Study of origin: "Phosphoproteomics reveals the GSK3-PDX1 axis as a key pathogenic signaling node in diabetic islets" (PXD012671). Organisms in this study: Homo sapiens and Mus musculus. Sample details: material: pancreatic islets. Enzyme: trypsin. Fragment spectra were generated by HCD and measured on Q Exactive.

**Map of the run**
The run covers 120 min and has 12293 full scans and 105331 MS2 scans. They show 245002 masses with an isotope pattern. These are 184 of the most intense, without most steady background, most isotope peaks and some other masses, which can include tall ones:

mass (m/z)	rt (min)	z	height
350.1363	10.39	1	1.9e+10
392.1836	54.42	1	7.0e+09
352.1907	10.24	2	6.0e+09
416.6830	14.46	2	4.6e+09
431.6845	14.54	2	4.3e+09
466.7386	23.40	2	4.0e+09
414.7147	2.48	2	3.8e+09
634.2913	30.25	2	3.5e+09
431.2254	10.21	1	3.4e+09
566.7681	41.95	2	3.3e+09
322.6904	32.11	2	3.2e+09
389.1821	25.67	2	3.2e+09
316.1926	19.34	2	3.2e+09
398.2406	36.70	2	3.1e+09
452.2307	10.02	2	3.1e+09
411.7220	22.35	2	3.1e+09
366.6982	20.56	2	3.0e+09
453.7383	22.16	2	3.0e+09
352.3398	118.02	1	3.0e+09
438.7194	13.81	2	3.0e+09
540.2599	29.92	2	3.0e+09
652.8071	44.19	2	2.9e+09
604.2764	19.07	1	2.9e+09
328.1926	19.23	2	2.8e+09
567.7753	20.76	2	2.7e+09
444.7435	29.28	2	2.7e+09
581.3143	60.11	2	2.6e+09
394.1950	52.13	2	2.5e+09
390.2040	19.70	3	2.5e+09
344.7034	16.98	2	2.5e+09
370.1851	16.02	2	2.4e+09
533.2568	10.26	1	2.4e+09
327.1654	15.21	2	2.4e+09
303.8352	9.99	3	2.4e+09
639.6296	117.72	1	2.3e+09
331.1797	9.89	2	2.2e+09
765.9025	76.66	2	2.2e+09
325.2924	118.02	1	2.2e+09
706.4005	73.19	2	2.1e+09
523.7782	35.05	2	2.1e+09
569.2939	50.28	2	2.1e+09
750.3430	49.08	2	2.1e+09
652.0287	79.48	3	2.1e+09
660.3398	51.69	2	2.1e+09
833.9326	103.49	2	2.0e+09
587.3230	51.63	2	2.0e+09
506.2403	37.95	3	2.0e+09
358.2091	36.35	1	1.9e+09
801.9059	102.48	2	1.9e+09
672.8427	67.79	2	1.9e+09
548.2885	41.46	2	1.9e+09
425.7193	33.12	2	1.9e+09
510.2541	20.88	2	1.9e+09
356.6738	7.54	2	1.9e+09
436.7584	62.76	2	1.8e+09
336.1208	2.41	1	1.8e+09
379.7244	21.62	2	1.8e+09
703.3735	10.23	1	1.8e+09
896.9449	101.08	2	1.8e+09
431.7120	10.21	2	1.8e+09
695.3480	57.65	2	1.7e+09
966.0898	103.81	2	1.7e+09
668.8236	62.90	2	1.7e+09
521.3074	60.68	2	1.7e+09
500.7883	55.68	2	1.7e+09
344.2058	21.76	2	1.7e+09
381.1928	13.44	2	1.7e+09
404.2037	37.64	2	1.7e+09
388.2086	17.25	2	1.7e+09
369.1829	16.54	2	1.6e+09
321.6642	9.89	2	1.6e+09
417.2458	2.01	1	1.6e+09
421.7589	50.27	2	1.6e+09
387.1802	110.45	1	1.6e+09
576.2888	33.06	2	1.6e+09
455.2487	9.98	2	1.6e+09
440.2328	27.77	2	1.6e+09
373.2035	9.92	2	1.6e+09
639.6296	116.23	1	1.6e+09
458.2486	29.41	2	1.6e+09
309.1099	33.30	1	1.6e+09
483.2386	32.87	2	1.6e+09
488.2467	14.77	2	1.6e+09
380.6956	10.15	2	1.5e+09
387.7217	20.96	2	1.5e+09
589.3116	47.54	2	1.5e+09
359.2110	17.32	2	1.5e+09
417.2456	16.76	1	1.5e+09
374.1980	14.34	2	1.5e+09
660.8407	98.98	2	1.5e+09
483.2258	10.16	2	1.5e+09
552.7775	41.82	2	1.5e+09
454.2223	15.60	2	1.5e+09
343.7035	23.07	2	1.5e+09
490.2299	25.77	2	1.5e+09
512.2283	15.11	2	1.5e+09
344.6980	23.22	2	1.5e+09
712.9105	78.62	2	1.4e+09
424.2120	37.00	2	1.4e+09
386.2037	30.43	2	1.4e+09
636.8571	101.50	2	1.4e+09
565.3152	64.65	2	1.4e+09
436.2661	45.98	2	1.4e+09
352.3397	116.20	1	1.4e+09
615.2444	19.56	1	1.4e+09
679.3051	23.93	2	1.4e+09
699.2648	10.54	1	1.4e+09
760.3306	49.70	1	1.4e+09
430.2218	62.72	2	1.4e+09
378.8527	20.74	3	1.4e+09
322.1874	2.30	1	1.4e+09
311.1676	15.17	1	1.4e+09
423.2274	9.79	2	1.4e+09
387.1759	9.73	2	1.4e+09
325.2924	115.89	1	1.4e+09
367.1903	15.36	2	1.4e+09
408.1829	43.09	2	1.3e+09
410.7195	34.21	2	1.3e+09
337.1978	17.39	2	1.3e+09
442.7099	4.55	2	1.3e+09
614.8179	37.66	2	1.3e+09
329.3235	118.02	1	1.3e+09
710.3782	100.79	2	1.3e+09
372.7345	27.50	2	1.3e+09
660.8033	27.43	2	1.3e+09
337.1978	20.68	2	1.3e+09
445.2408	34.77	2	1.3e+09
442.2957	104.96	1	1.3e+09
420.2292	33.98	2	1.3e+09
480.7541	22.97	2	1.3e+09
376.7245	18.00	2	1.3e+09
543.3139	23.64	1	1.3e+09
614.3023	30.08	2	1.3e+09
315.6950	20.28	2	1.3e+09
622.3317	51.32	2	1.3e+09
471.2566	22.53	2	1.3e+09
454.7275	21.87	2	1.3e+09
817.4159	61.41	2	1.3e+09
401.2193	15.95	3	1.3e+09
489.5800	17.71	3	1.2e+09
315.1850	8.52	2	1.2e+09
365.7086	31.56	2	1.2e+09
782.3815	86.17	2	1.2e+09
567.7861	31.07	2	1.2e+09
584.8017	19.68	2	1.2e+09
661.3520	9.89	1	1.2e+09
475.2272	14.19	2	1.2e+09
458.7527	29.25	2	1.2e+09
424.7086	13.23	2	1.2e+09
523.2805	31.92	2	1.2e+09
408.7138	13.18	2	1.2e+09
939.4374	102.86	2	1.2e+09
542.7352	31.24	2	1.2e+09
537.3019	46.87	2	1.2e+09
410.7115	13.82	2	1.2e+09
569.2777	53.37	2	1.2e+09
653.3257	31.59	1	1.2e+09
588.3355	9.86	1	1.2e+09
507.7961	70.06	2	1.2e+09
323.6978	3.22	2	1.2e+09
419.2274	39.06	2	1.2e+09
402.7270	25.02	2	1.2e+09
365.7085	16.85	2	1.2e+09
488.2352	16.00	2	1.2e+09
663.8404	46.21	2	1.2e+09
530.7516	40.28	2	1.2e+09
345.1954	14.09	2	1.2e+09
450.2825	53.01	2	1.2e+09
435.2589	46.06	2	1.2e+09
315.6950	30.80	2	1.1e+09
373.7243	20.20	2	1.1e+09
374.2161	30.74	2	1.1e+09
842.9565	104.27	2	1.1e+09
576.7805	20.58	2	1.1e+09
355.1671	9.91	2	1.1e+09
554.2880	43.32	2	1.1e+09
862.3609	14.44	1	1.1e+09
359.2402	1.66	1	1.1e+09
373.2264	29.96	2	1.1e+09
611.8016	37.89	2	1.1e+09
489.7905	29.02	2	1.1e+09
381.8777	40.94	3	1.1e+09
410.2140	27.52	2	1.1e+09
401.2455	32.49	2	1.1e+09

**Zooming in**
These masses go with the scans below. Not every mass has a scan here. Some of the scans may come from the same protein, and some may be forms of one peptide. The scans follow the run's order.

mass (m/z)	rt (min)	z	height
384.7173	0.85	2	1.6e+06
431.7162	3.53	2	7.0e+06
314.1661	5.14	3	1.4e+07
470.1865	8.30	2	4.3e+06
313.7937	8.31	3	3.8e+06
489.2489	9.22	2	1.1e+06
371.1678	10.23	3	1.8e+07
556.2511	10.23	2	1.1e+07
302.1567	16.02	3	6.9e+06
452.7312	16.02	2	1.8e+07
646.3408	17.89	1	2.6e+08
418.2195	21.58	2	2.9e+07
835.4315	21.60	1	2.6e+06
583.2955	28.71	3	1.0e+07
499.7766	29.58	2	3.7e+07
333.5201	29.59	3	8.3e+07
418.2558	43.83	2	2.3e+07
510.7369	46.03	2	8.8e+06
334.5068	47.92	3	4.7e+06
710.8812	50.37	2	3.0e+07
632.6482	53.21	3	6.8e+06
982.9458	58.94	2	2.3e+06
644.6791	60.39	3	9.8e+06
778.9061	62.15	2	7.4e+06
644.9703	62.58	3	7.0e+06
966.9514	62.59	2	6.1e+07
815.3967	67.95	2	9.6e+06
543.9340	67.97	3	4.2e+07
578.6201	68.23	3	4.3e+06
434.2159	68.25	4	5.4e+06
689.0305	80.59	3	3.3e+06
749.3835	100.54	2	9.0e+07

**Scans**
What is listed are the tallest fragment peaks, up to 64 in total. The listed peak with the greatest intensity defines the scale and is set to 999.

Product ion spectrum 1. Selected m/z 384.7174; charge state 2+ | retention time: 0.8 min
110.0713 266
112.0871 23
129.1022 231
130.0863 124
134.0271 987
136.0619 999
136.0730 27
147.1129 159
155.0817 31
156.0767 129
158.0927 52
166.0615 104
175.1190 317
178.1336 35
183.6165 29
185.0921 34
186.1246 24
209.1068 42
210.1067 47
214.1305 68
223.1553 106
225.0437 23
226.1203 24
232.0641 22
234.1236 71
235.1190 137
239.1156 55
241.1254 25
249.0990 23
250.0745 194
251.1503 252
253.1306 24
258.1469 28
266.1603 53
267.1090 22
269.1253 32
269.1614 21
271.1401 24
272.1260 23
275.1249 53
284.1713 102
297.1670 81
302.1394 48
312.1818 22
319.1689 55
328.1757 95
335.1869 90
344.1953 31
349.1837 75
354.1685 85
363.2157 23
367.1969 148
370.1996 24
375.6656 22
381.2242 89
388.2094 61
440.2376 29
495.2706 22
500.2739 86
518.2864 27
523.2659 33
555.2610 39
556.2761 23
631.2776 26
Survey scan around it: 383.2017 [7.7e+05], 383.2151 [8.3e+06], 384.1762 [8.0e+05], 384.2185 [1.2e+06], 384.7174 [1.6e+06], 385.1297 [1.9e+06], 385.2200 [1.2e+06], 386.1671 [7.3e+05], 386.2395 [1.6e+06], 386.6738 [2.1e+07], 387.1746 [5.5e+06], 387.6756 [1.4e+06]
Peptide call: unknown

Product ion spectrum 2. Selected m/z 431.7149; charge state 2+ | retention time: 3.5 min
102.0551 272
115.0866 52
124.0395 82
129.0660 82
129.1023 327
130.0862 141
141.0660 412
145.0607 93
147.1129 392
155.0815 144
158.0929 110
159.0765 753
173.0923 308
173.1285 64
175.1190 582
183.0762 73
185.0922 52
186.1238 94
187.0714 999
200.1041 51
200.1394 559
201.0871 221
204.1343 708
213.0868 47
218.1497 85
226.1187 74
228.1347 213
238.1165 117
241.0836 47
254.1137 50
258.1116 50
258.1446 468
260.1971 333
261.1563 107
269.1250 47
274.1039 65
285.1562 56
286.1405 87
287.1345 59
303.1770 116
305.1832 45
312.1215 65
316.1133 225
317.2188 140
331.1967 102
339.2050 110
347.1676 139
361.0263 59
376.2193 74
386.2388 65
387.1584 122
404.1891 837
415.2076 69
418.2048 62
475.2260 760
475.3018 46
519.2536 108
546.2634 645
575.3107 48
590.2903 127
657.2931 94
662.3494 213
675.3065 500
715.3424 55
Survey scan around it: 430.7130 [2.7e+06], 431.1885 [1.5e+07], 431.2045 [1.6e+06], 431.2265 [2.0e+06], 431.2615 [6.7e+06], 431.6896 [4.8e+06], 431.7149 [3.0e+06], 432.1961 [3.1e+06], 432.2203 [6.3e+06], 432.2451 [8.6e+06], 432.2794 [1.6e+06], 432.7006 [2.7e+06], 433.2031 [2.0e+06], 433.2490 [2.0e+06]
Peptide call: AESAQASAK (90%)
Annotation:
ion	m/z
immonium E	102.0551
y1-H2O	129.1023
y1-NH3	130.0862
y1	147.1129
a2	173.0923
b2-H2O	183.0762
y2-H2O	200.1394
b2	201.0871
y2	218.1497
y3	305.1832
y4	376.2193
y6	575.3107
y7	662.3494
Probably co-isolated: GEEAAGGDR, 2+, precursor 431.19. Ions: y1 175.1190, b2 187.0714, b3 316.1133, y3 347.1676, y4 404.1891, y5 475.2260, y6 546.2634, y7 675.3065

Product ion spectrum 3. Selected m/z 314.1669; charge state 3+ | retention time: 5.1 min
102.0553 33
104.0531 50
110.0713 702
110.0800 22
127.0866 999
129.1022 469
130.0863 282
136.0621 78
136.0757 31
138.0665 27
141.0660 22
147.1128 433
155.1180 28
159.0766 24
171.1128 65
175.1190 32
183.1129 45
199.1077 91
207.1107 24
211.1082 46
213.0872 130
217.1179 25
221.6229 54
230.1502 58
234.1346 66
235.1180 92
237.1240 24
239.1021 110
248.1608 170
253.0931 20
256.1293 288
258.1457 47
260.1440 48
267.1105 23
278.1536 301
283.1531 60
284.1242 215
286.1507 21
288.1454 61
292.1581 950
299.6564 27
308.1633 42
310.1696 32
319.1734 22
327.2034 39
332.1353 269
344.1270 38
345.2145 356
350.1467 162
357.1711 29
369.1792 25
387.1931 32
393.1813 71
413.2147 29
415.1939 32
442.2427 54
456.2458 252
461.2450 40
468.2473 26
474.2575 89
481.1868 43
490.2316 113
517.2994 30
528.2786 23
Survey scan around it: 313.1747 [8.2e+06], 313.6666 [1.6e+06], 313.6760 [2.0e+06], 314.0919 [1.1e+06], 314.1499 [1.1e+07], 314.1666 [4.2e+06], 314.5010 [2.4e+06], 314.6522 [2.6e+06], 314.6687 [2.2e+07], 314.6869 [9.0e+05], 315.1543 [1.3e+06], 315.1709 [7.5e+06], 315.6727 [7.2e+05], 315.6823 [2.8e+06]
Peptide call: ERELHEK (60%)
Annotation:
ion	m/z
a1	102.0553
immonium H	110.0713
y1-H2O	129.1022
y1-NH3	130.0863
y1	147.1128
y3²⁺	207.1107
b4-NH3²⁺	256.1293
y2-H2O	258.1457
b2	286.1507
parent-H2O³⁺	308.1633
y3	413.2147
b3	415.1939
b4	528.2786

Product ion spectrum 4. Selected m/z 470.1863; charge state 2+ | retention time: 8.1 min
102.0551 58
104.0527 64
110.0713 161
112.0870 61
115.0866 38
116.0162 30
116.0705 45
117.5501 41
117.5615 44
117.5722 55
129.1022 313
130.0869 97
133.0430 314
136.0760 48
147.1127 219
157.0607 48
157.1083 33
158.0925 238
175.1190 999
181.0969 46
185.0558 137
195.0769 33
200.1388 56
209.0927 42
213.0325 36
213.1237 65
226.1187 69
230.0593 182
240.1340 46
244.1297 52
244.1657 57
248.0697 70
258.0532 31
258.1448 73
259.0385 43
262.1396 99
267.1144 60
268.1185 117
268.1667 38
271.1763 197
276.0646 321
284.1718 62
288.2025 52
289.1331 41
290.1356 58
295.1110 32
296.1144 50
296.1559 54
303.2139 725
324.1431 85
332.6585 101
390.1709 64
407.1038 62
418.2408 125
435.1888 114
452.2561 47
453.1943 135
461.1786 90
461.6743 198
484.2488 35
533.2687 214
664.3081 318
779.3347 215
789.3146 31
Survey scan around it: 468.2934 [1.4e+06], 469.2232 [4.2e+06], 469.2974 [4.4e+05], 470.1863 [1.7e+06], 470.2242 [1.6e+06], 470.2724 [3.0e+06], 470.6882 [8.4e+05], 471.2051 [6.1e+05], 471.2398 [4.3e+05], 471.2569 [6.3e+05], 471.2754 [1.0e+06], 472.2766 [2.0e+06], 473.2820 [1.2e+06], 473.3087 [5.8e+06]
Peptide call: C[Carbamidomethyl]DMDDKR (99%)
Annotation:
ion	m/z
immonium M	104.0527
immonium R-NH3	112.0870
a1	133.0430
y1-H2O	157.1083
y1-NH3	158.0925
y1	175.1190
internal-DK	244.1297
a2	248.0697
b2-H2O	258.0532
b2	276.0646
y2	303.2139
y5-NH3²⁺	324.1431
y5²⁺	332.6585
y6²⁺	390.1709
b3	407.1038
y3	418.2408
parent-H2O²⁺	461.1786
parent-NH3²⁺	461.6743
y4	533.2687
y5	664.3081
y6	779.3347

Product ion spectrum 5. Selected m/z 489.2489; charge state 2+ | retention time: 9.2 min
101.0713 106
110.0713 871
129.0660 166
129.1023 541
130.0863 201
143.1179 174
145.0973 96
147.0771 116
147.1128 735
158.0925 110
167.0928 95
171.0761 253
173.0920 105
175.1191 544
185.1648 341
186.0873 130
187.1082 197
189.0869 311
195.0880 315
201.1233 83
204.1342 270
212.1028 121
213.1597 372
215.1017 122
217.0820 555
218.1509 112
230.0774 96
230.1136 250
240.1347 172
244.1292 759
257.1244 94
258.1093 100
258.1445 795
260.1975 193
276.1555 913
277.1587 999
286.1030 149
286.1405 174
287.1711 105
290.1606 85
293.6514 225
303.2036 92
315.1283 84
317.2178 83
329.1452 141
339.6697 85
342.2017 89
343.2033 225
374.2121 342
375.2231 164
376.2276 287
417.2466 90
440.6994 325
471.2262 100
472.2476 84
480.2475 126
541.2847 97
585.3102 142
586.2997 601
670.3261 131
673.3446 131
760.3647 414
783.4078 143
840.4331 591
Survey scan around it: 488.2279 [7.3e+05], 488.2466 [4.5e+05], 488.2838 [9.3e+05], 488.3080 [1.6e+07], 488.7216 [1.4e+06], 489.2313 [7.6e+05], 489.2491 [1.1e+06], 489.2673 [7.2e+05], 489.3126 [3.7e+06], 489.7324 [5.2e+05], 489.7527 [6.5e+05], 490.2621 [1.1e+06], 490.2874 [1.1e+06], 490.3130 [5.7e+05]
Peptide call: HGLETQHR (99%)
Annotation:
ion	m/z
immonium Q	101.0713
immonium H	110.0713
y1-NH3	158.0925
a2	167.0928
y1	175.1191
b2	195.0880
b3-H2O	290.1606
parent-H2O²⁺	480.2475
y4	541.2847
y5	670.3261
y6	783.4078
y7	840.4331

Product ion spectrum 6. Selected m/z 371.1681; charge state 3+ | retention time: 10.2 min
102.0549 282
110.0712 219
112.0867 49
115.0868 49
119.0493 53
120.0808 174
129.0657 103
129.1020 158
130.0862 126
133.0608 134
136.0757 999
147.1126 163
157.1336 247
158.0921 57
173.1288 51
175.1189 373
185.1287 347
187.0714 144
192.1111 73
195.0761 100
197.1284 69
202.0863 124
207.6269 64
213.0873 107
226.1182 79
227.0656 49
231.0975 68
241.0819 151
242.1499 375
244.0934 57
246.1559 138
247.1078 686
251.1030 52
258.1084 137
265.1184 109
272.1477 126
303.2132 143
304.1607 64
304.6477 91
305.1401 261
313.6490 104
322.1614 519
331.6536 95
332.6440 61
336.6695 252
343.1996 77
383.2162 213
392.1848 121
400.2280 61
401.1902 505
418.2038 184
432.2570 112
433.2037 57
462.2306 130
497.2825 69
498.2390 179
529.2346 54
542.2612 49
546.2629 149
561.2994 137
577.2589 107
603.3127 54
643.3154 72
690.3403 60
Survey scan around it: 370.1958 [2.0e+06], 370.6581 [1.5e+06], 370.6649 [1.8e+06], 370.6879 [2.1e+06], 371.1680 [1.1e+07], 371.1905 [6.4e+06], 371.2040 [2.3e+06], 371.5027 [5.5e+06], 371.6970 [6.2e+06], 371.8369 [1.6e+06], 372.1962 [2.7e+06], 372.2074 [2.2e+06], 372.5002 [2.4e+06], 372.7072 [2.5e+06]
Peptide call: EYEEEERK (99%)
Annotation:
ion	m/z
a1	102.0549
immonium R-NH3	112.0867
y1-H2O	129.1020
y1-NH3	130.0862
immonium Y	136.0757
y1	147.1126
y3-H2O²⁺	207.6269
a2	265.1184
y4-H2O²⁺	272.1477
y2	303.2132
y5-H2O²⁺	336.6695
y6-H2O²⁺	401.1902
y3	432.2570
y4	561.2994
y5	690.3403

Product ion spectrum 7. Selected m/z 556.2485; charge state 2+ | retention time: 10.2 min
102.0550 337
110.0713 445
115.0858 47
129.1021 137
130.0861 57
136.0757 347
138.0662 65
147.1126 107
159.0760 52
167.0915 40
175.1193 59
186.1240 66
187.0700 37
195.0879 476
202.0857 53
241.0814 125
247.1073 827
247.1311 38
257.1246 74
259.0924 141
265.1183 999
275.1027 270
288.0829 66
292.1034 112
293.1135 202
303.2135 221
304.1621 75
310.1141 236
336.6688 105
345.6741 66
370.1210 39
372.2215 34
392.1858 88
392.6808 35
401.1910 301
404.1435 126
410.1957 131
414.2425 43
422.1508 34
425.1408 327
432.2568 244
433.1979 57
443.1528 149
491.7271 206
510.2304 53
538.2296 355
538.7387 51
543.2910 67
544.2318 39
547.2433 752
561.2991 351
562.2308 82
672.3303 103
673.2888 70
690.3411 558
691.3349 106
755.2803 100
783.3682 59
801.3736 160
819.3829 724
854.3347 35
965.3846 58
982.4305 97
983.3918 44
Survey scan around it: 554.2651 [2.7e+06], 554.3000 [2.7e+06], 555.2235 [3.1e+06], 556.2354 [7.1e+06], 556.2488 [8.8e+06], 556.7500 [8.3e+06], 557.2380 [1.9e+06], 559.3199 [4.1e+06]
Same neutral mass as scan 6, at another charge and at about the same time. Shared peaks include that scan's y1, y2, y3, y4 and y5.
Peptide call: EYEEEERK (99%)
Annotation:
ion	m/z
a1	102.0550
y1-H2O	129.1021
y1-NH3	130.0861
immonium Y	136.0757
y1	147.1126
internal-EE-H2O	241.0814
internal-EE	259.0924
a2	265.1183
b2-H2O	275.1027
b2	293.1135
y2	303.2135
y5-H2O²⁺	336.6688
y5²⁺	345.6741
y6-H2O²⁺	401.1910
b3-H2O	404.1435
y6²⁺	410.1957
y3-H2O	414.2425
b3	422.1508
y3	432.2568
y7²⁺	491.7271
y4-H2O	543.2910
internal-EEER	544.2318
parent-H2O²⁺	547.2433
y4	561.2991
y5-H2O	672.3303
y5	690.3411
y6-H2O	801.3736
y6	819.3829
b7	965.3846

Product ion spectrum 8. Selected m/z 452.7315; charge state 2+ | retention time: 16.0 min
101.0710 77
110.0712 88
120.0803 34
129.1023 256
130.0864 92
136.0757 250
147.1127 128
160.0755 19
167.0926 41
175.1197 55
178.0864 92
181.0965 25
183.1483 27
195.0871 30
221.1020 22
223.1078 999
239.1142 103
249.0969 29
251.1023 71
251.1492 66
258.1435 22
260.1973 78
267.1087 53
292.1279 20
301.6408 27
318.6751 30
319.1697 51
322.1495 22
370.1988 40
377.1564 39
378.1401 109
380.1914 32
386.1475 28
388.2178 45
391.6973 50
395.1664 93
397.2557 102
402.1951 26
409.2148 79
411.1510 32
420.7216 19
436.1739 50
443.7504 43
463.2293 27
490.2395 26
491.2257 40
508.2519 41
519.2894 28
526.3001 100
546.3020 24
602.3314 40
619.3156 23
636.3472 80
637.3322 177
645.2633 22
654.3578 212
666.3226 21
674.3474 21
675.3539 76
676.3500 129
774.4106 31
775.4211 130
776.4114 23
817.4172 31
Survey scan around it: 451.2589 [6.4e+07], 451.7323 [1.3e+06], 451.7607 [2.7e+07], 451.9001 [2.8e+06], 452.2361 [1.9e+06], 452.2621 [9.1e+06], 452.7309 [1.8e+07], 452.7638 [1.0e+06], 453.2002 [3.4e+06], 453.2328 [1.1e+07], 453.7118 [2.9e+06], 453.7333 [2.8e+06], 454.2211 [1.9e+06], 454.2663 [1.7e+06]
Peptide call: SYQEHLK (99%)
Annotation:
ion	m/z
immonium Q	101.0710
immonium H	110.0712
y1-H2O	129.1023
y1-NH3	130.0864
immonium Y	136.0757
y1	147.1127
a2	223.1078
internal-EH-CO	239.1142
internal-EH-H2O	249.0969
b2	251.1023
internal-HL	251.1492
y2	260.1973
internal-EH	267.1087
internal-YQ	292.1279
y5-H2O²⁺	318.6751
y5-NH3²⁺	319.1697
internal-QEH-H2O	377.1564
internal-EHL	380.1914
internal-QEH	395.1664
y3	397.2557
y6²⁺	409.2148
internal-QEHL	508.2519
y4	526.3001
y5-H2O	636.3472
y5-NH3	637.3322
b5	645.2633
y5	654.3578
y6	817.4172

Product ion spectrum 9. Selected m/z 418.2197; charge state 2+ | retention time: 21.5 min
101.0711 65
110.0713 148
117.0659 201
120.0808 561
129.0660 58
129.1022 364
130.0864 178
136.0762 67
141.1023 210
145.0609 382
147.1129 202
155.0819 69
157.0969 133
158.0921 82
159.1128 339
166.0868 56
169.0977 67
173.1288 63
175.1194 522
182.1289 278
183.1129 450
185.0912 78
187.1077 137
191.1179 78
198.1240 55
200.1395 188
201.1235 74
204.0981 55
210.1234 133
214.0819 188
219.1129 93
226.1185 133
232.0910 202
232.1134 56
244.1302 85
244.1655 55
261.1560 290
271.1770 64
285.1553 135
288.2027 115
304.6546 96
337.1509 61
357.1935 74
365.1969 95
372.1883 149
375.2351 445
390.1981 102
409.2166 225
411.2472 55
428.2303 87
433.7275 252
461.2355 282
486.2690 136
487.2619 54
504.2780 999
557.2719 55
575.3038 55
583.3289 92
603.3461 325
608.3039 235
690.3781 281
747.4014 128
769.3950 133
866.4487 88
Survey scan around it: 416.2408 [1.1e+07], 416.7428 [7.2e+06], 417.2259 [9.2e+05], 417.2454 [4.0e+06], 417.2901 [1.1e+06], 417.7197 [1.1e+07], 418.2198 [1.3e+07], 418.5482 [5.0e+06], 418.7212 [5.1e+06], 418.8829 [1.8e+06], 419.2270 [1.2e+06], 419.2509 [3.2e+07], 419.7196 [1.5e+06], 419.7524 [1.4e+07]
Peptide call: QVFAENK (99%)
Annotation:
ion	m/z
a1	101.0711
immonium F	120.0808
y1-H2O	129.1022
y1-NH3	130.0864
y1	147.1129
a2	200.1395
b2-H2O	210.1234
y2-NH3	244.1302
y2	261.1560
y5²⁺	304.6546
b3-H2O	357.1935
y3-H2O	372.1883
y3	390.1981
parent-H2O²⁺	409.2166
b4-H2O	428.2303
y4	461.2355
b5-H2O	557.2719
y5	608.3039
Probably co-isolated: SPTTPGETAHVR, 3+, precursor 418.22. Ions: y1 175.1194, b2 185.0912, y3 411.2472, y5 583.3289, y7 769.3950, y8 866.4487

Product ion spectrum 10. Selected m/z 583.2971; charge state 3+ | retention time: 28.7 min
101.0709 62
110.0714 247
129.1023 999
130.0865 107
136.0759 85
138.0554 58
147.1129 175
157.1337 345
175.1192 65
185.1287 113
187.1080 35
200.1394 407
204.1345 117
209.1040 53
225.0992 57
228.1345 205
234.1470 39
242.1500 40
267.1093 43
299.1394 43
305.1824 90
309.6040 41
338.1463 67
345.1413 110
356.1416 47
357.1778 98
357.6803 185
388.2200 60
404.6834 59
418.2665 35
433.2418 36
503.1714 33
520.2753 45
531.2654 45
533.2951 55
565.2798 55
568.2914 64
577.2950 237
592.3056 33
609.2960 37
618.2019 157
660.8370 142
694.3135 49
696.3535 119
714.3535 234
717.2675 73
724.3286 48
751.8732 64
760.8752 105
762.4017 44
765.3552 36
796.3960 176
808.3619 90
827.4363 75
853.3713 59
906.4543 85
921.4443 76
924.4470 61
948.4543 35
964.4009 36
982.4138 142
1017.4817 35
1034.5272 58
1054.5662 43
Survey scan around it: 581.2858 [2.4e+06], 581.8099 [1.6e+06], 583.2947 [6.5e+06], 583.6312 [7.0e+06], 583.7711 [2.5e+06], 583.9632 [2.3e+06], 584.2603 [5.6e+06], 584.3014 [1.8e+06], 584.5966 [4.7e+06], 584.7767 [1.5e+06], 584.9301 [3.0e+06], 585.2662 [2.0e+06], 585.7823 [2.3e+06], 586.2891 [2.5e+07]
Peptide call: [Carbamidomethyl]-VAEAHENIIHGSGATGK (85%)
Annotation:
ion	m/z
immonium H	110.0714
a1	129.1023
y1-NH3	130.0865
y1	147.1129
y2-NH3	187.1080
a2	200.1394
y2	204.1345
internal-AH	209.1040
b2	228.1345
internal-HE	267.1093
y3	305.1824
internal-EAH	338.1463
b3	357.1778
y8²⁺	357.6803
b7²⁺	404.6834
y5	433.2418
y6	520.2753
y16³⁺	531.2654
y7	577.2950
y12²⁺	592.3056
y13²⁺	660.8370
b6	694.3135
y14²⁺	696.3535
y8	714.3535
y15-H2O²⁺	751.8732
y15²⁺	760.8752
y16²⁺	796.3960
b7	808.3619
y9	827.4363
b8	921.4443
b9	1034.5272
y11	1054.5662

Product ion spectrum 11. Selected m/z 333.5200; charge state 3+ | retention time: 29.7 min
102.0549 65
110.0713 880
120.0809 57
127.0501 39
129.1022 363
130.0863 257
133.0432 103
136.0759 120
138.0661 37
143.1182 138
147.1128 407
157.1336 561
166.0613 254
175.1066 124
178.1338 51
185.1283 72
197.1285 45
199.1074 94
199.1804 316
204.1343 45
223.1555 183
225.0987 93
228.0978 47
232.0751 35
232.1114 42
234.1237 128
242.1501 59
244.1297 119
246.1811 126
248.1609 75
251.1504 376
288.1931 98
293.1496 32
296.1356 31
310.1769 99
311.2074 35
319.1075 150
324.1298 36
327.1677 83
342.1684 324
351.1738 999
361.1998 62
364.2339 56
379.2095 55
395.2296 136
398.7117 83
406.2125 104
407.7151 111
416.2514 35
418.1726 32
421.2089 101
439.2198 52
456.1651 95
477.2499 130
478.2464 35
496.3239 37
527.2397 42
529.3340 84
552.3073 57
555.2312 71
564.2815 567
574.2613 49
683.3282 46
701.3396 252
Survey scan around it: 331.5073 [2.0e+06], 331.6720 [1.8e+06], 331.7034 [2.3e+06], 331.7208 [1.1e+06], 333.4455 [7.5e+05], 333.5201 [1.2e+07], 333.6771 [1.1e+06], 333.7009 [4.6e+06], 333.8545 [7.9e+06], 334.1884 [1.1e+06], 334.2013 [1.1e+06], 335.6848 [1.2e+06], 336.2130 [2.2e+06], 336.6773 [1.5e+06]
Peptide call: ALIHSAC[Carbamidomethyl]VK (99%)
Annotation:
ion	m/z
immonium H	110.0713
y1-H2O	129.1022
y1-NH3	130.0863
immonium C(cam)	133.0432
y1	147.1128
a2	157.1336
b2	185.1283
internal-IH-CO	223.1555
internal-HS	225.0987
internal-AC[Carbamidomethyl]	232.0751
y2	246.1811
internal-IH	251.1504
internal-HSA	296.1356
internal-SAC[Carbamidomethyl]	319.1075
y6-H2O²⁺	342.1684
y6²⁺	351.1738
internal-LIH	364.2339
y7-H2O²⁺	398.7117
y3	406.2125
y7²⁺	407.7151
internal-SAC[Carbamidomethyl]V	418.1726
internal-HSAC[Carbamidomethyl]	456.1651
y4	477.2499
y5	564.2815
y6-H2O	683.3282
y6	701.3396

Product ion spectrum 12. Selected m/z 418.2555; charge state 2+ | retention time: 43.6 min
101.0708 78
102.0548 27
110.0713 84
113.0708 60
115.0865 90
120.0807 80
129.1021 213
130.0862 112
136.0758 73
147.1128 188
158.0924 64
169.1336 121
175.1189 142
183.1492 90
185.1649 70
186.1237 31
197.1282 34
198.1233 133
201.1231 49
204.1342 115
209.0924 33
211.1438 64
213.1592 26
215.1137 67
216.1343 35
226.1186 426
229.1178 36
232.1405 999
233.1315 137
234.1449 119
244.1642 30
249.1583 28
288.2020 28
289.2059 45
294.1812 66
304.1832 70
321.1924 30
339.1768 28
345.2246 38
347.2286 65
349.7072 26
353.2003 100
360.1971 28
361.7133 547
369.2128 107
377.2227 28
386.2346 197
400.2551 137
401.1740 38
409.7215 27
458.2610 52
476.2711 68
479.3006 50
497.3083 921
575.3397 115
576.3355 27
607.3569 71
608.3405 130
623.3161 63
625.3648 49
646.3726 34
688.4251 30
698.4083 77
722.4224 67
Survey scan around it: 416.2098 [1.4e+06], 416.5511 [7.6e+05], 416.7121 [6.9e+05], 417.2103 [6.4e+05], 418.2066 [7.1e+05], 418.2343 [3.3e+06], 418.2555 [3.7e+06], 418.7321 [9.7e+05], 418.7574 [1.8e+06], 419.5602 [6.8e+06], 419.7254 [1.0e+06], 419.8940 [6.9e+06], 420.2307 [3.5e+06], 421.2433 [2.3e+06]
Peptide call: LPQPPVGK (99%)
Annotation:
ion	m/z
immonium Q	101.0708
y1-H2O	129.1021
y1-NH3	130.0862
y1	147.1128
a2	183.1492
y2-H2O	186.1237
y2	204.1342
b2	211.1438
y5²⁺	249.1583
internal-PPV	294.1812
b3-H2O	321.1924
y7-NH3²⁺	353.2003
y7²⁺	361.7133
y4	400.2551
y5	497.3083
y6-NH3	608.3405
y6	625.3648
y7	722.4224

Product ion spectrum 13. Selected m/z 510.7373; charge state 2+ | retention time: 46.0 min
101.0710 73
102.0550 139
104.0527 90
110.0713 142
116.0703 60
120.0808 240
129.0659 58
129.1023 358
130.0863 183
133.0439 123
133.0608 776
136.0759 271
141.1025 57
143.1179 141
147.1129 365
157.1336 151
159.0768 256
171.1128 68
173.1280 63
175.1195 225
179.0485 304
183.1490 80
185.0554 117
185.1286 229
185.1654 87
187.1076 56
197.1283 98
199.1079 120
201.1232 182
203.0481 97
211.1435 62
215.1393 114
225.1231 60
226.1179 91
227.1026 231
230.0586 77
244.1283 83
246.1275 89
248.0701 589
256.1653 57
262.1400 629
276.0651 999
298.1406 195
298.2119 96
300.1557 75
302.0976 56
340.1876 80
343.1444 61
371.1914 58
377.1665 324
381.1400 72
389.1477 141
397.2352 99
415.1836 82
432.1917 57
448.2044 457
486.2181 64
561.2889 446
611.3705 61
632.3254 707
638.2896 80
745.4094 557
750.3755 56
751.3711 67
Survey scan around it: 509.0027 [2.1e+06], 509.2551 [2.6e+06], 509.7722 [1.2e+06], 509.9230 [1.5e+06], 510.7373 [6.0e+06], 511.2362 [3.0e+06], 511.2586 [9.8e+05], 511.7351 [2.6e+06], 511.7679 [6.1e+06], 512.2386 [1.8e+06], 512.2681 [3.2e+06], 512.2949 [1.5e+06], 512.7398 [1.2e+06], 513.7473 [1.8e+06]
Peptide call: N[Deamidated]C[Carbamidomethyl]LALADDK (99%)
Annotation:
ion	m/z
y1-H2O	129.1023
y1-NH3	130.0863
immonium C(cam)	133.0439
y1	147.1129
internal-LA-CO	157.1336
internal-LA	185.1286
y2-H2O	244.1283
a2	248.0701
internal-ALA	256.1653
y2	262.1400
b2	276.0651
internal-LAL	298.2119
internal-LAD	300.1557
internal-ADD	302.0976
internal-ALAD	371.1914
y3	377.1665
b3	389.1477
internal-LADD	415.1836
y4	448.2044
y5	561.2889
y6	632.3254
y7	745.4094

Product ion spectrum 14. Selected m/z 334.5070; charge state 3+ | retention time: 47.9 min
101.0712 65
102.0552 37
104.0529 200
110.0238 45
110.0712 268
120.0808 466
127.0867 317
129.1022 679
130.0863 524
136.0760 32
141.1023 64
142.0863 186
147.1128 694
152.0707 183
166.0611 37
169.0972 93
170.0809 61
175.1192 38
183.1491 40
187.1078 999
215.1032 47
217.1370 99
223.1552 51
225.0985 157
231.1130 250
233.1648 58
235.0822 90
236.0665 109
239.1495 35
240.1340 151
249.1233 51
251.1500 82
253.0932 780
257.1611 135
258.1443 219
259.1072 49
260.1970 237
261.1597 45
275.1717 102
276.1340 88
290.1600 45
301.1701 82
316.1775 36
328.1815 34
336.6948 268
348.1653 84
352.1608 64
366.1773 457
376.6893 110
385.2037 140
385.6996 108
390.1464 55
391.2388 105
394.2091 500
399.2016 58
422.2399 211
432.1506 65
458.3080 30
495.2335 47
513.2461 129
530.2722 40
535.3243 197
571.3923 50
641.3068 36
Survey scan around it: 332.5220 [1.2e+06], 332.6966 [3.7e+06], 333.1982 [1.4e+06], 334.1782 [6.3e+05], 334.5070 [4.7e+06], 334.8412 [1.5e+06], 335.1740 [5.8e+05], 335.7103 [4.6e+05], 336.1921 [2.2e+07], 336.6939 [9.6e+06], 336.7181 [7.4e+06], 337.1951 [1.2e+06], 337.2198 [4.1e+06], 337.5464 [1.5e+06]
Peptide call: DVDHLFQK (99%)
Annotation:
ion	m/z
immonium Q	101.0712
immonium H	110.0712
immonium F	120.0808
y1-H2O	129.1022
y1-NH3	130.0863
y1	147.1128
a2	187.1078
b2	215.1032
internal-HL-CO	223.1552
internal-DH-CO	225.0985
internal-LF-CO	233.1648
internal-HL	251.1500
internal-DH	253.0932
y2-H2O	257.1611
y2-NH3	258.1443
internal-LF	261.1597
y2	275.1717
internal-FQ	276.1340
y5-NH3²⁺	328.1815
y5²⁺	336.6948
internal-VDH	352.1608
internal-DHL	366.1773
y6-H2O²⁺	385.2037
y6-NH3²⁺	385.6996
y6²⁺	394.2091
y3	422.2399
internal-DHLF	513.2461
y4	535.3243

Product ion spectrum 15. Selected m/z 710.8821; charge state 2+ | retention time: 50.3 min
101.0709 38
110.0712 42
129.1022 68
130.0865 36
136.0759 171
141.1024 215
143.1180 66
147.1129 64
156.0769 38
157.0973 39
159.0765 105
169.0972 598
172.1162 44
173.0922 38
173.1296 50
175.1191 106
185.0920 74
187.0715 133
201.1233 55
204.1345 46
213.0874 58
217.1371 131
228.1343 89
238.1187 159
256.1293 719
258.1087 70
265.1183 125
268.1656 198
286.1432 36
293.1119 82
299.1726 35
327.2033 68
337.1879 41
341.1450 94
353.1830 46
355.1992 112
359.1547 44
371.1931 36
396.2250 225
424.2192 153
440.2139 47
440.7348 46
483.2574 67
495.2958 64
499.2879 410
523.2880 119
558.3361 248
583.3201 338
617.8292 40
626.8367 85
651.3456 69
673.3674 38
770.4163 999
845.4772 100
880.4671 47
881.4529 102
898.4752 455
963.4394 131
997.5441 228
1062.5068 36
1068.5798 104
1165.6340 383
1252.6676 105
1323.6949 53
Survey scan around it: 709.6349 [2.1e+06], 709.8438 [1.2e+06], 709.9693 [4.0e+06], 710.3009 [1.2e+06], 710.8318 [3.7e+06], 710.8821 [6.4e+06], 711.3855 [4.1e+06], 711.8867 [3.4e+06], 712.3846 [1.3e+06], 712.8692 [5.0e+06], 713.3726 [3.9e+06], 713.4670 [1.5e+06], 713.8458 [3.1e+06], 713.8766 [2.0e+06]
Peptide call: PASPAVQPDAALQR (99%)
Annotation:
ion	m/z
immonium Q	101.0709
a2	141.1024
internal-SP-CO	157.0973
internal-AS	159.0765
b2	169.0972
y1	175.1191
internal-SP	185.0920
internal-DA	187.0715
internal-PD	213.0874
a3	228.1343
b3-H2O	238.1187
b3	256.1293
internal-DAA	258.1087
internal-PAV	268.1656
internal-AVQ	299.1726
internal-QPD	341.1450
b4	353.1830
internal-SPAV	355.1992
internal-DAAL	371.1931
a5	396.2250
b5	424.2192
internal-VQPD	440.2139
y8-H2O²⁺	440.7348
a6	495.2958
b6	523.2880
y5	558.3361
y11²⁺	583.3201
y12-H2O²⁺	617.8292
y12²⁺	626.8367
b7	651.3456
y6	673.3674
y7	770.4163
y8-H2O	880.4671
y8-NH3	881.4529
y8	898.4752
y9	997.5441
y10	1068.5798
y11	1165.6340
y12	1252.6676
y13	1323.6949

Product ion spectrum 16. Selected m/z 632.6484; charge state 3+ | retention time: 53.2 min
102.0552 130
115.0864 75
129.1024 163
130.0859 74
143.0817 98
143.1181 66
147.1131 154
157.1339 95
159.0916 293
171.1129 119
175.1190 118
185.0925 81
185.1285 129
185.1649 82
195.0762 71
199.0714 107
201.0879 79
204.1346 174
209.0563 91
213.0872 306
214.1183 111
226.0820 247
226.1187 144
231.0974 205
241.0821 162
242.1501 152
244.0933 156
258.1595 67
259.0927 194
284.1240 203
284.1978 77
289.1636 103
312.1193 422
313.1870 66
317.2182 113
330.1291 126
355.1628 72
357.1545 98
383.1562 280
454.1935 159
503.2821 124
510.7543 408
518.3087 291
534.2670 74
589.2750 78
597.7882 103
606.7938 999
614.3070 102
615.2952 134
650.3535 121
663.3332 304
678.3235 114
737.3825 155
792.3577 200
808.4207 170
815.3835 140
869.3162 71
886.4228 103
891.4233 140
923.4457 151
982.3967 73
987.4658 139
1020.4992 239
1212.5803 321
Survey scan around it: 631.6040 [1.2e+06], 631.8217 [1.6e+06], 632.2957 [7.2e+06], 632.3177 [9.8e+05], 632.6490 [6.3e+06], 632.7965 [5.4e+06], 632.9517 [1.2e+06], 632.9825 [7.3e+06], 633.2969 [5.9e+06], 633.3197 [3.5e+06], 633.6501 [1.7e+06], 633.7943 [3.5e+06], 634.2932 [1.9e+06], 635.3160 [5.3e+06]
Peptide call: EEAAAVLPQTAHSTSPMR (99%)
Annotation:
ion	m/z
a1	102.0552
y1	175.1190
internal-AAA	214.1183
a2	231.0974
b2-H2O	241.0821
internal-AAV	242.1501
b2	259.0927
internal-AVL	284.1978
b3-H2O	312.1193
internal-AAAV	313.1870
b3	330.1291
b4-H2O	383.1562
b5-H2O	454.1935
y11-H2O²⁺	597.7882
y11²⁺	606.7938
y12²⁺	663.3332
y6	678.3235
y7	815.3835
y8	886.4228
y9	987.4658
y11	1212.5803

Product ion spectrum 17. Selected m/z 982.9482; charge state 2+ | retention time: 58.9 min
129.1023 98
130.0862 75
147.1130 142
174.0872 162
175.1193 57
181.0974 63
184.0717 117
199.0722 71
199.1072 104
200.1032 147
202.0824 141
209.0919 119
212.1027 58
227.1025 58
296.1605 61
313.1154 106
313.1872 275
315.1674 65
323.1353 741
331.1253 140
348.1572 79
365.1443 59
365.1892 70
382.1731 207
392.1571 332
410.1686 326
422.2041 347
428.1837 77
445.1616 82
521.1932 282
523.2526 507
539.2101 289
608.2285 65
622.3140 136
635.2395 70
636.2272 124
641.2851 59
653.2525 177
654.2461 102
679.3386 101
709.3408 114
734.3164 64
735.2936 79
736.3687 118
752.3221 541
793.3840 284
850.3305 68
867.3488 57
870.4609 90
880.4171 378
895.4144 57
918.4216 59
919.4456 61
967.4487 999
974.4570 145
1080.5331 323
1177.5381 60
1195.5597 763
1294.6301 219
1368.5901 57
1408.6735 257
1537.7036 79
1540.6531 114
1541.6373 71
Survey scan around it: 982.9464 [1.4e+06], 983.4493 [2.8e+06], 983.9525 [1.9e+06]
Peptide call: EPNSENVDISSGGGVTGW[Dioxidation]K (90%)
Annotation:
ion	m/z
y1-H2O	129.1023
y1-NH3	130.0862
y1	147.1130
internal-NS-CO	174.0872
internal-NS-H2O	184.0717
a2	199.1072
internal-NS	202.0824
b2-H2O	209.0919
internal-PN	212.1027
b2	227.1025
internal-NSE-H2O	313.1154
internal-GGVT	315.1674
b3-H2O	323.1353
internal-NSE	331.1253
y2-NH3	348.1572
b4-H2O	410.1686
y3	422.2041
y4	523.2526
b5-H2O	539.2101
y5	622.3140
internal-PNSENV	641.2851
b6-H2O	653.2525
y6	679.3386
y7	736.3687
b7-H2O	752.3221
y8	793.3840
b8-H2O	867.3488
y9	880.4171
y18²⁺	918.4216
y10	967.4487
y11	1080.5331
y12	1195.5597
y13	1294.6301
y14	1408.6735
y15	1537.7036

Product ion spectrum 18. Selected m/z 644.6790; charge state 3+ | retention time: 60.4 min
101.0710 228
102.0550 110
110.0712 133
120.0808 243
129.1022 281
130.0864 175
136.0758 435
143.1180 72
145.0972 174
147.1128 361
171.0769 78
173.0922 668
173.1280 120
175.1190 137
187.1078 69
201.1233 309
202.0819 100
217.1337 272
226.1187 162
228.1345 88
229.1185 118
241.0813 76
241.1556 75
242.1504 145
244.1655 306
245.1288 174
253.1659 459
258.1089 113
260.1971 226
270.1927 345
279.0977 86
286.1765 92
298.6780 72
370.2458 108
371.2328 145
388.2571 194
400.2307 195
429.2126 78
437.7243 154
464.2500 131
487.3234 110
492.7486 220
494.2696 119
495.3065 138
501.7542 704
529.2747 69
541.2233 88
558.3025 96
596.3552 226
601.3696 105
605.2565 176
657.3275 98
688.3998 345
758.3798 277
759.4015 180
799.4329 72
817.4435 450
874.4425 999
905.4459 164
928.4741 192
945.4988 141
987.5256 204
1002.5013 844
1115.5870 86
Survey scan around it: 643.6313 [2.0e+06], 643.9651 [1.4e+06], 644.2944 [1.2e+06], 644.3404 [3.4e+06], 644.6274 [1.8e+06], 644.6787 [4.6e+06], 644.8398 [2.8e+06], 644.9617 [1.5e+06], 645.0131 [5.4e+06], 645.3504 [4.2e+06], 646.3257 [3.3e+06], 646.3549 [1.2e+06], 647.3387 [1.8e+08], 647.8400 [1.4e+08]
Peptide call: LRPQTYDLQESNVQLK (99%)
Annotation:
ion	m/z
immonium Q	101.0710
immonium E	102.0550
y1-H2O	129.1022
y1-NH3	130.0864
immonium Y	136.0758
y1	147.1128
b3-H2O²⁺	175.1190
internal-DL-CO	201.1233
internal-SN	202.0819
internal-PQ	226.1187
internal-VQ	228.1345
internal-DL	229.1185
internal-LQ	242.1504
y4²⁺	244.1655
b2-NH3	253.1659
internal-QE	258.1089
y2	260.1971
b2	270.1927
internal-YD	279.0977
b5²⁺	298.6780
y3-H2O	370.2458
y3-NH3	371.2328
y3	388.2571
b7-NH3²⁺	429.2126
b7²⁺	437.7243
y8-H2O²⁺	464.2500
y4	487.3234
b8²⁺	494.2696
b4	495.3065
b9²⁺	558.3025
b5	596.3552
y5	601.3696
internal-PQTYD	605.2565
b11-H2O²⁺	657.3275
y6	688.3998
y7-H2O	799.4329
y7	817.4435
b7	874.4425
y8-NH3	928.4741
y8	945.4988
b8	987.5256
b9	1115.5870
Probably co-isolated: TAIPFTQEPQR, 2+, precursor 644.34. Ions: b2 173.0922, b3 286.1765, y3 400.2307, y4 529.2747, y6 758.3798, b7 759.4015, y7 905.4459, y8 1002.5013

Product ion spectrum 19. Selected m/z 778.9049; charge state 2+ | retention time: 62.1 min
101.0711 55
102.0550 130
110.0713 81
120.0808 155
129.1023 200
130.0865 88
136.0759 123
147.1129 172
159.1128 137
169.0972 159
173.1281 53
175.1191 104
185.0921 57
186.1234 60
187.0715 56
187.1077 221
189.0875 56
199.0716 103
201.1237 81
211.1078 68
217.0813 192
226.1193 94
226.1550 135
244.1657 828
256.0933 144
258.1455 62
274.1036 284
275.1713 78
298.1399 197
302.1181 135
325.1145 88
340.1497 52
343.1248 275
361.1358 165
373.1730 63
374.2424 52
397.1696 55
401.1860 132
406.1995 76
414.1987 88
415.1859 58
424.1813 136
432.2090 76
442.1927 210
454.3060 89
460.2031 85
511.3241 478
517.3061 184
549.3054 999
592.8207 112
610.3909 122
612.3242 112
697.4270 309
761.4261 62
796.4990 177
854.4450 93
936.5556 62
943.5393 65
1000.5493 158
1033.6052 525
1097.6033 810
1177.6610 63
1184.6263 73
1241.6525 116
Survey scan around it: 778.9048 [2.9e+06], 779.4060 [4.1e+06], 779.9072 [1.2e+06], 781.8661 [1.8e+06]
Peptide call: VSEGSPGM[Oxidation]VSVGPLPK (99%)
Annotation:
ion	m/z
immonium E	102.0550
y1-H2O	129.1023
y1-NH3	130.0865
y1	147.1129
a2	159.1128
b2-H2O	169.0972
internal-SP	185.0921
internal-EG	187.0715
b2	187.1077
internal-SE-CO	189.0875
internal-SE-H2O	199.0716
internal-SE	217.0813
y2-H2O	226.1550
y2	244.1657
internal-SEG-H2O	256.0933
internal-SEG	274.1036
b3-H2O	298.1399
internal-PGM[Oxidation]	302.1181
internal-SEGS	361.1358
b4	373.1730
internal-PGM[Oxidation]V	401.1860
a5	432.2090
b5-H2O	442.1927
y4	454.3060
b5	460.2031
y5	511.3241
y11-CH4SO²⁺	517.3061
y11²⁺	549.3054
y12²⁺	592.8207
y6	610.3909
y13-H2O²⁺	612.3242
y7	697.4270
y8	796.4990
y10-CH4SO	936.5556
y9	943.5393
y10	1000.5493
y11-CH4SO	1033.6052
y11	1097.6033
y13-CH4SO	1177.6610
y12	1184.6263
y13	1241.6525

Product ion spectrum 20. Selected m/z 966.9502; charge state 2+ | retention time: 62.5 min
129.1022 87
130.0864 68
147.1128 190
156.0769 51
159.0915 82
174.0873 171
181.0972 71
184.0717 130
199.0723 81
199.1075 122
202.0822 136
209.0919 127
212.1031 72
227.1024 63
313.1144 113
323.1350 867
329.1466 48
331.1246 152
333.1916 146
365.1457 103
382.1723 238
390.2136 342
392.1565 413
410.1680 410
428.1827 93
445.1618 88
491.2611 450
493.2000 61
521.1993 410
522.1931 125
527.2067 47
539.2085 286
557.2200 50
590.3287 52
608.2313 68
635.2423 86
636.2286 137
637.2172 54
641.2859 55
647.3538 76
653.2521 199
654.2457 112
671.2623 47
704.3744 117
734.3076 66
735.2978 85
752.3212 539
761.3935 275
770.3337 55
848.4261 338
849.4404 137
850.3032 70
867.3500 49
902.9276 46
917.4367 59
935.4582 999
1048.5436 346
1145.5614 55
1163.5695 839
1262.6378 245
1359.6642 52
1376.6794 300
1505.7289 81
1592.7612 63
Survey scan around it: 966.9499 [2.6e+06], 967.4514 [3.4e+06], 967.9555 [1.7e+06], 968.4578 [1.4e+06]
Relative to scan 17, the neutral mass is about 32.00 Da lighter. Recurring here: that scan's b2 and y1. Shifted by that mass: scan 17's y3 to 390.2136, y4 to 491.2611, y5 to 590.3287, y6 to 647.3538, y7 to 704.3744.
Peptide call: EPNSENVDISSGGGVTGWK (99%)
Annotation:
ion	m/z
y1-H2O	129.1022
y1-NH3	130.0864
y1	147.1128
immonium W	159.0915
internal-NS-CO	174.0873
internal-NS-H2O	184.0717
a2	199.1075
internal-NS	202.0822
b2-H2O	209.0919
internal-PN	212.1031
b2	227.1024
internal-NSE-H2O	313.1144
b3-H2O	323.1350
internal-NVD	329.1466
internal-NSE	331.1246
y2	333.1916
y3	390.2136
b4-H2O	410.1680
y4	491.2611
b5-H2O	539.2085
b5	557.2200
y5	590.3287
internal-PNSENV	641.2859
y6	647.3538
b6-H2O	653.2521
b6	671.2623
y7	704.3744
b7-H2O	752.3212
y8	761.3935
b7	770.3337
y9	848.4261
b8-H2O	867.3500
y10	935.4582
y11	1048.5436
y12-H2O	1145.5614
y12	1163.5695
y13	1262.6378
y14-NH3	1359.6642
y14	1376.6794
y15	1505.7289
y16	1592.7612

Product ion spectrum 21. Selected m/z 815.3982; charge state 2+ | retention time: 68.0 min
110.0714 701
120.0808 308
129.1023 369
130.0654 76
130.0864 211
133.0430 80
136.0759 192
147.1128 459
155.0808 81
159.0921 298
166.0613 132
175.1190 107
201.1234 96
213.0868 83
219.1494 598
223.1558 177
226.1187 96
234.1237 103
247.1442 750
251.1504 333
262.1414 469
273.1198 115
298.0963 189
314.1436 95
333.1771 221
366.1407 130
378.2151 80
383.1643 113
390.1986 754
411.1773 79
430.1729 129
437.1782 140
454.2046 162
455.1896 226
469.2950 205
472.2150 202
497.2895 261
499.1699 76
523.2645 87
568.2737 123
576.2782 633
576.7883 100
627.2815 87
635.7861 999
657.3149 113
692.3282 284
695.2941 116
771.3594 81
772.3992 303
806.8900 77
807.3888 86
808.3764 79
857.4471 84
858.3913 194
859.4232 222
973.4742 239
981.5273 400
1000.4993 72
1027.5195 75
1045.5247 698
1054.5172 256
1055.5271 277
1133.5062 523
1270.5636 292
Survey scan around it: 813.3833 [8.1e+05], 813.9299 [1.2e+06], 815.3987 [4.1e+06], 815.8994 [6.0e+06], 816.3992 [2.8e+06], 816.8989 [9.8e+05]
Peptide call: FVIHC[Carbamidomethyl]NSPVWGADK (99%)
Annotation:
ion	m/z
immonium H	110.0714
immonium F	120.0808
y1-H2O	129.1023
y1-NH3	130.0864
immonium C(cam)	133.0430
y1	147.1128
immonium W	159.0921
a2	219.1494
internal-IH-CO	223.1558
b2	247.1442
internal-IH	251.1504
y2	262.1414
internal-HC[Carbamidomethyl]	298.0963
y3	333.1771
y4	390.1986
internal-WGAD	430.1729
a4	469.2950
b4	497.2895
internal-HC[Carbamidomethyl]NS	499.1699
y5	576.2782
y11²⁺	635.7861
b5	657.3149
y12²⁺	692.3282
b6	771.3594
y7	772.3992
parent-NH3²⁺	806.8900
parent-NH3²⁺ isotope	807.3888
b7	858.3913
y8	859.4232
y9	973.4742
b9	1054.5172
b9 isotope	1055.5271
y10	1133.5062
y11	1270.5636

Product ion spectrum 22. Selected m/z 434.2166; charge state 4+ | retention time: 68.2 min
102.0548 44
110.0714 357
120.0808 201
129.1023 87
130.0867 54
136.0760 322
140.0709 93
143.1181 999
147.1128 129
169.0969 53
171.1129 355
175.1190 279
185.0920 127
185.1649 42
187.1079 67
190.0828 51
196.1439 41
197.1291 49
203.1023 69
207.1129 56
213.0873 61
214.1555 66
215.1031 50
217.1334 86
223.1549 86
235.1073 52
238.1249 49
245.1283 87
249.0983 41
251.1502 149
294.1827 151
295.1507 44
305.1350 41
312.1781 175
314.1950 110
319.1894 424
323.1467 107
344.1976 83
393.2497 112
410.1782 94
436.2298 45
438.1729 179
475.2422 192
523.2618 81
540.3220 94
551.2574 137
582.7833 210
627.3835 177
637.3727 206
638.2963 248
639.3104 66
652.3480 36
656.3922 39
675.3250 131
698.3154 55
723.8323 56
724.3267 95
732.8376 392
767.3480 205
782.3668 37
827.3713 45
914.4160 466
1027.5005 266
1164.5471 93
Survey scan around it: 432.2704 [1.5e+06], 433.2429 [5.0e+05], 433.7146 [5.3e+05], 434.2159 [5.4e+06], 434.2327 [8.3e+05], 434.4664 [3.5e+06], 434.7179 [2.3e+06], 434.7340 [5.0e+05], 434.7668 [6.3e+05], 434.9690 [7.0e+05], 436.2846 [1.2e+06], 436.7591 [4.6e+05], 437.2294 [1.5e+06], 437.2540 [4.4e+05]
Peptide call: VAVDGQHLFEYYHR (99%)
Annotation:
ion	m/z
immonium E	102.0548
immonium H	110.0714
immonium F	120.0808
immonium Y	136.0760
a2	143.1181
b2	171.1129
y1	175.1190
internal-VD-CO	187.1079
internal-VD	215.1031
internal-HL-CO	223.1549
y3²⁺	238.1249
internal-HL	251.1502
y2-NH3	295.1507
y2	312.1781
internal-GQH	323.1467
internal-GQHL	436.2298
internal-DGQH	438.1729
y3	475.2422
y8²⁺	582.7833
y10²⁺	675.3250
y11-H2O²⁺	723.8323
y11-NH3²⁺	724.3267
y11²⁺	732.8376
y5	767.3480
y12²⁺	782.3668
y6	914.4160
y7	1027.5005

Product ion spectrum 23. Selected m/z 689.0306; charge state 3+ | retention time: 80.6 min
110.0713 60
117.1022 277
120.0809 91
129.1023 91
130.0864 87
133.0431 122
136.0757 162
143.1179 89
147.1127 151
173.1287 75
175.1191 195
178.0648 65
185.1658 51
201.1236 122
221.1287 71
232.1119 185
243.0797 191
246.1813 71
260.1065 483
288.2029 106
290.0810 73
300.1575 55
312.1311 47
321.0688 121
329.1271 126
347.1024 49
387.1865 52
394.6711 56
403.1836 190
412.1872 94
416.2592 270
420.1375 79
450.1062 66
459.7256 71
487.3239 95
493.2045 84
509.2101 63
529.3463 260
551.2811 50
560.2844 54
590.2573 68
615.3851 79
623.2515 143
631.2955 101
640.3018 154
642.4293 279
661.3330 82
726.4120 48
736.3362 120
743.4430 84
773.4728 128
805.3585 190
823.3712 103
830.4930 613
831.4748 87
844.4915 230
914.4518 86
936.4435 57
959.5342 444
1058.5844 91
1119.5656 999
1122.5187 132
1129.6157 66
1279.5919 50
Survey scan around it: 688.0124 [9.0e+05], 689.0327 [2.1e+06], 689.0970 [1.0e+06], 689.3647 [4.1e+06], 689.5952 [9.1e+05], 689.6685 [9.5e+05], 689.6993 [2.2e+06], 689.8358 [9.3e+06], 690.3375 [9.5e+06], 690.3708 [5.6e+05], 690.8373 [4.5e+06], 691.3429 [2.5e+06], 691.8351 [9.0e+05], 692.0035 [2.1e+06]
Peptide call: HNEQNLSLADVTQQAGLVK (99%)
Annotation:
ion	m/z
immonium H	110.0713
y1-H2O	129.1023
y1-NH3	130.0864
y1	147.1127
y2	246.1813
internal-LAD	300.1575
b5²⁺	312.1311
internal-SLAD	387.1865
b7-H2O²⁺	403.1836
b7²⁺	412.1872
b8-H2O²⁺	459.7256
y5	487.3239
b4	509.2101
y6	615.3851
b5	623.2515
y7-NH3	726.4120
b6	736.3362
y7	743.4430
b7-H2O	805.3585
b7	823.3712
y8	844.4915
b8	936.4435
y10	1058.5844
b10	1122.5187
y11	1129.6157
Probably co-isolated: VC[Carbamidomethyl]C[Carbamidomethyl]EGMLIQLR, 2+, precursor 689.84. Ions: y1 175.1191, b2 260.1065, y2 288.2029, y3 416.2592, b3 420.1375, y4 529.3463, y5 642.4293, y6 773.4728, y7 830.4930, y8 959.5342, y9 1119.5656, y10 1279.5919

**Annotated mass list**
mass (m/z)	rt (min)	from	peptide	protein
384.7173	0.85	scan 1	unknown	-
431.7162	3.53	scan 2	AESAQASAK	GBP1 (or a close relative)
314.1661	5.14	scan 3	ERELHEK (uncertain)	SEPTIN8, if the peptide is right
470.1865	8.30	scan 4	C[Carbamidomethyl]DMDDKR	RAB10
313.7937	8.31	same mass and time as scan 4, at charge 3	C[Carbamidomethyl]DMDDKR	RAB10
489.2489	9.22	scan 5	HGLETQHR	HOOK2
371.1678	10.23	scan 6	EYEEEERK	CDC37
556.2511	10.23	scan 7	EYEEEERK	CDC37
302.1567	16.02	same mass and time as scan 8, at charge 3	SYQEHLK	GBP1 (or a close relative)
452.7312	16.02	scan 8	SYQEHLK	GBP1 (or a close relative)
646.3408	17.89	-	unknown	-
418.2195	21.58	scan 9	QVFAENK	XRCC5
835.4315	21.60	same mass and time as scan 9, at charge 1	QVFAENK	XRCC5
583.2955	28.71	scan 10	[Carbamidomethyl]-VAEAHENIIHGSGATGK	CRYZ
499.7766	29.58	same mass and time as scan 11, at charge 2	ALIHSAC[Carbamidomethyl]VK	CRYZ
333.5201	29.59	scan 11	ALIHSAC[Carbamidomethyl]VK	CRYZ
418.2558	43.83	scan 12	LPQPPVGK	PTPRN
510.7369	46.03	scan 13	N[Deamidated]C[Carbamidomethyl]LALADDK	MACROH2A1
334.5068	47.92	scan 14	DVDHLFQK	GBP1 (or a close relative)
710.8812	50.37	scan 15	PASPAVQPDAALQR	PTPRN
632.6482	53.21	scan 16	EEAAAVLPQTAHSTSPMR	PTPRN
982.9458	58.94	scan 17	EPNSENVDISSGGGVTGW[Dioxidation]K	RAB10
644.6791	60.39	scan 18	LRPQTYDLQESNVQLK	SEPTIN8
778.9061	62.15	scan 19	VSEGSPGM[Oxidation]VSVGPLPK	PTPRN
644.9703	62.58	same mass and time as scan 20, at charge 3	EPNSENVDISSGGGVTGWK	RAB10
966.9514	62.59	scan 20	EPNSENVDISSGGGVTGWK	RAB10
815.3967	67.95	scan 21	FVIHC[Carbamidomethyl]NSPVWGADK	MACROH2A1
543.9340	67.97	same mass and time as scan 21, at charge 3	FVIHC[Carbamidomethyl]NSPVWGADK	MACROH2A1
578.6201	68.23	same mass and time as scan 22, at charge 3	VAVDGQHLFEYYHR	LGALS9
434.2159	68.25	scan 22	VAVDGQHLFEYYHR	LGALS9
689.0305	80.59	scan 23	HNEQNLSLADVTQQAGLVK	PTPRN
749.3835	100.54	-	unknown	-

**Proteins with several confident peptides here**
- Scans 2, 8 and 14: 3 peptides of Guanylate-binding protein 1 (GBP1, P32455). These scans cover residues 375-382, 496-504 and 523-529 of its 592 residues. Each could also come from a close relative.
- Scans 4, 17 and 20: 2 peptides of Ras-related protein Rab-10 (RAB10, P61026). These scans cover residues 124-130 and 178-196 of its 200 residues.
- Scans 10 and 11: 2 peptides of Quinone oxidoreductase (CRYZ, Q08257). These scans cover residues 139-147 and 308-324 of its 329 residues.
- Scans 12, 15, 16, 19 and 23: 5 peptides of Receptor-type tyrosine-protein phosphatase-like N (PTPRN, Q16849). These scans cover residues 157-164, 222-237, 324-337, 520-538 and 558-575 of its 979 residues.
- Scans 13 and 21: 2 peptides of Core histone macro-H2A.1 (MACROH2A1, O75367). These scans cover residues 269-282 and 293-301 of its 369 residues.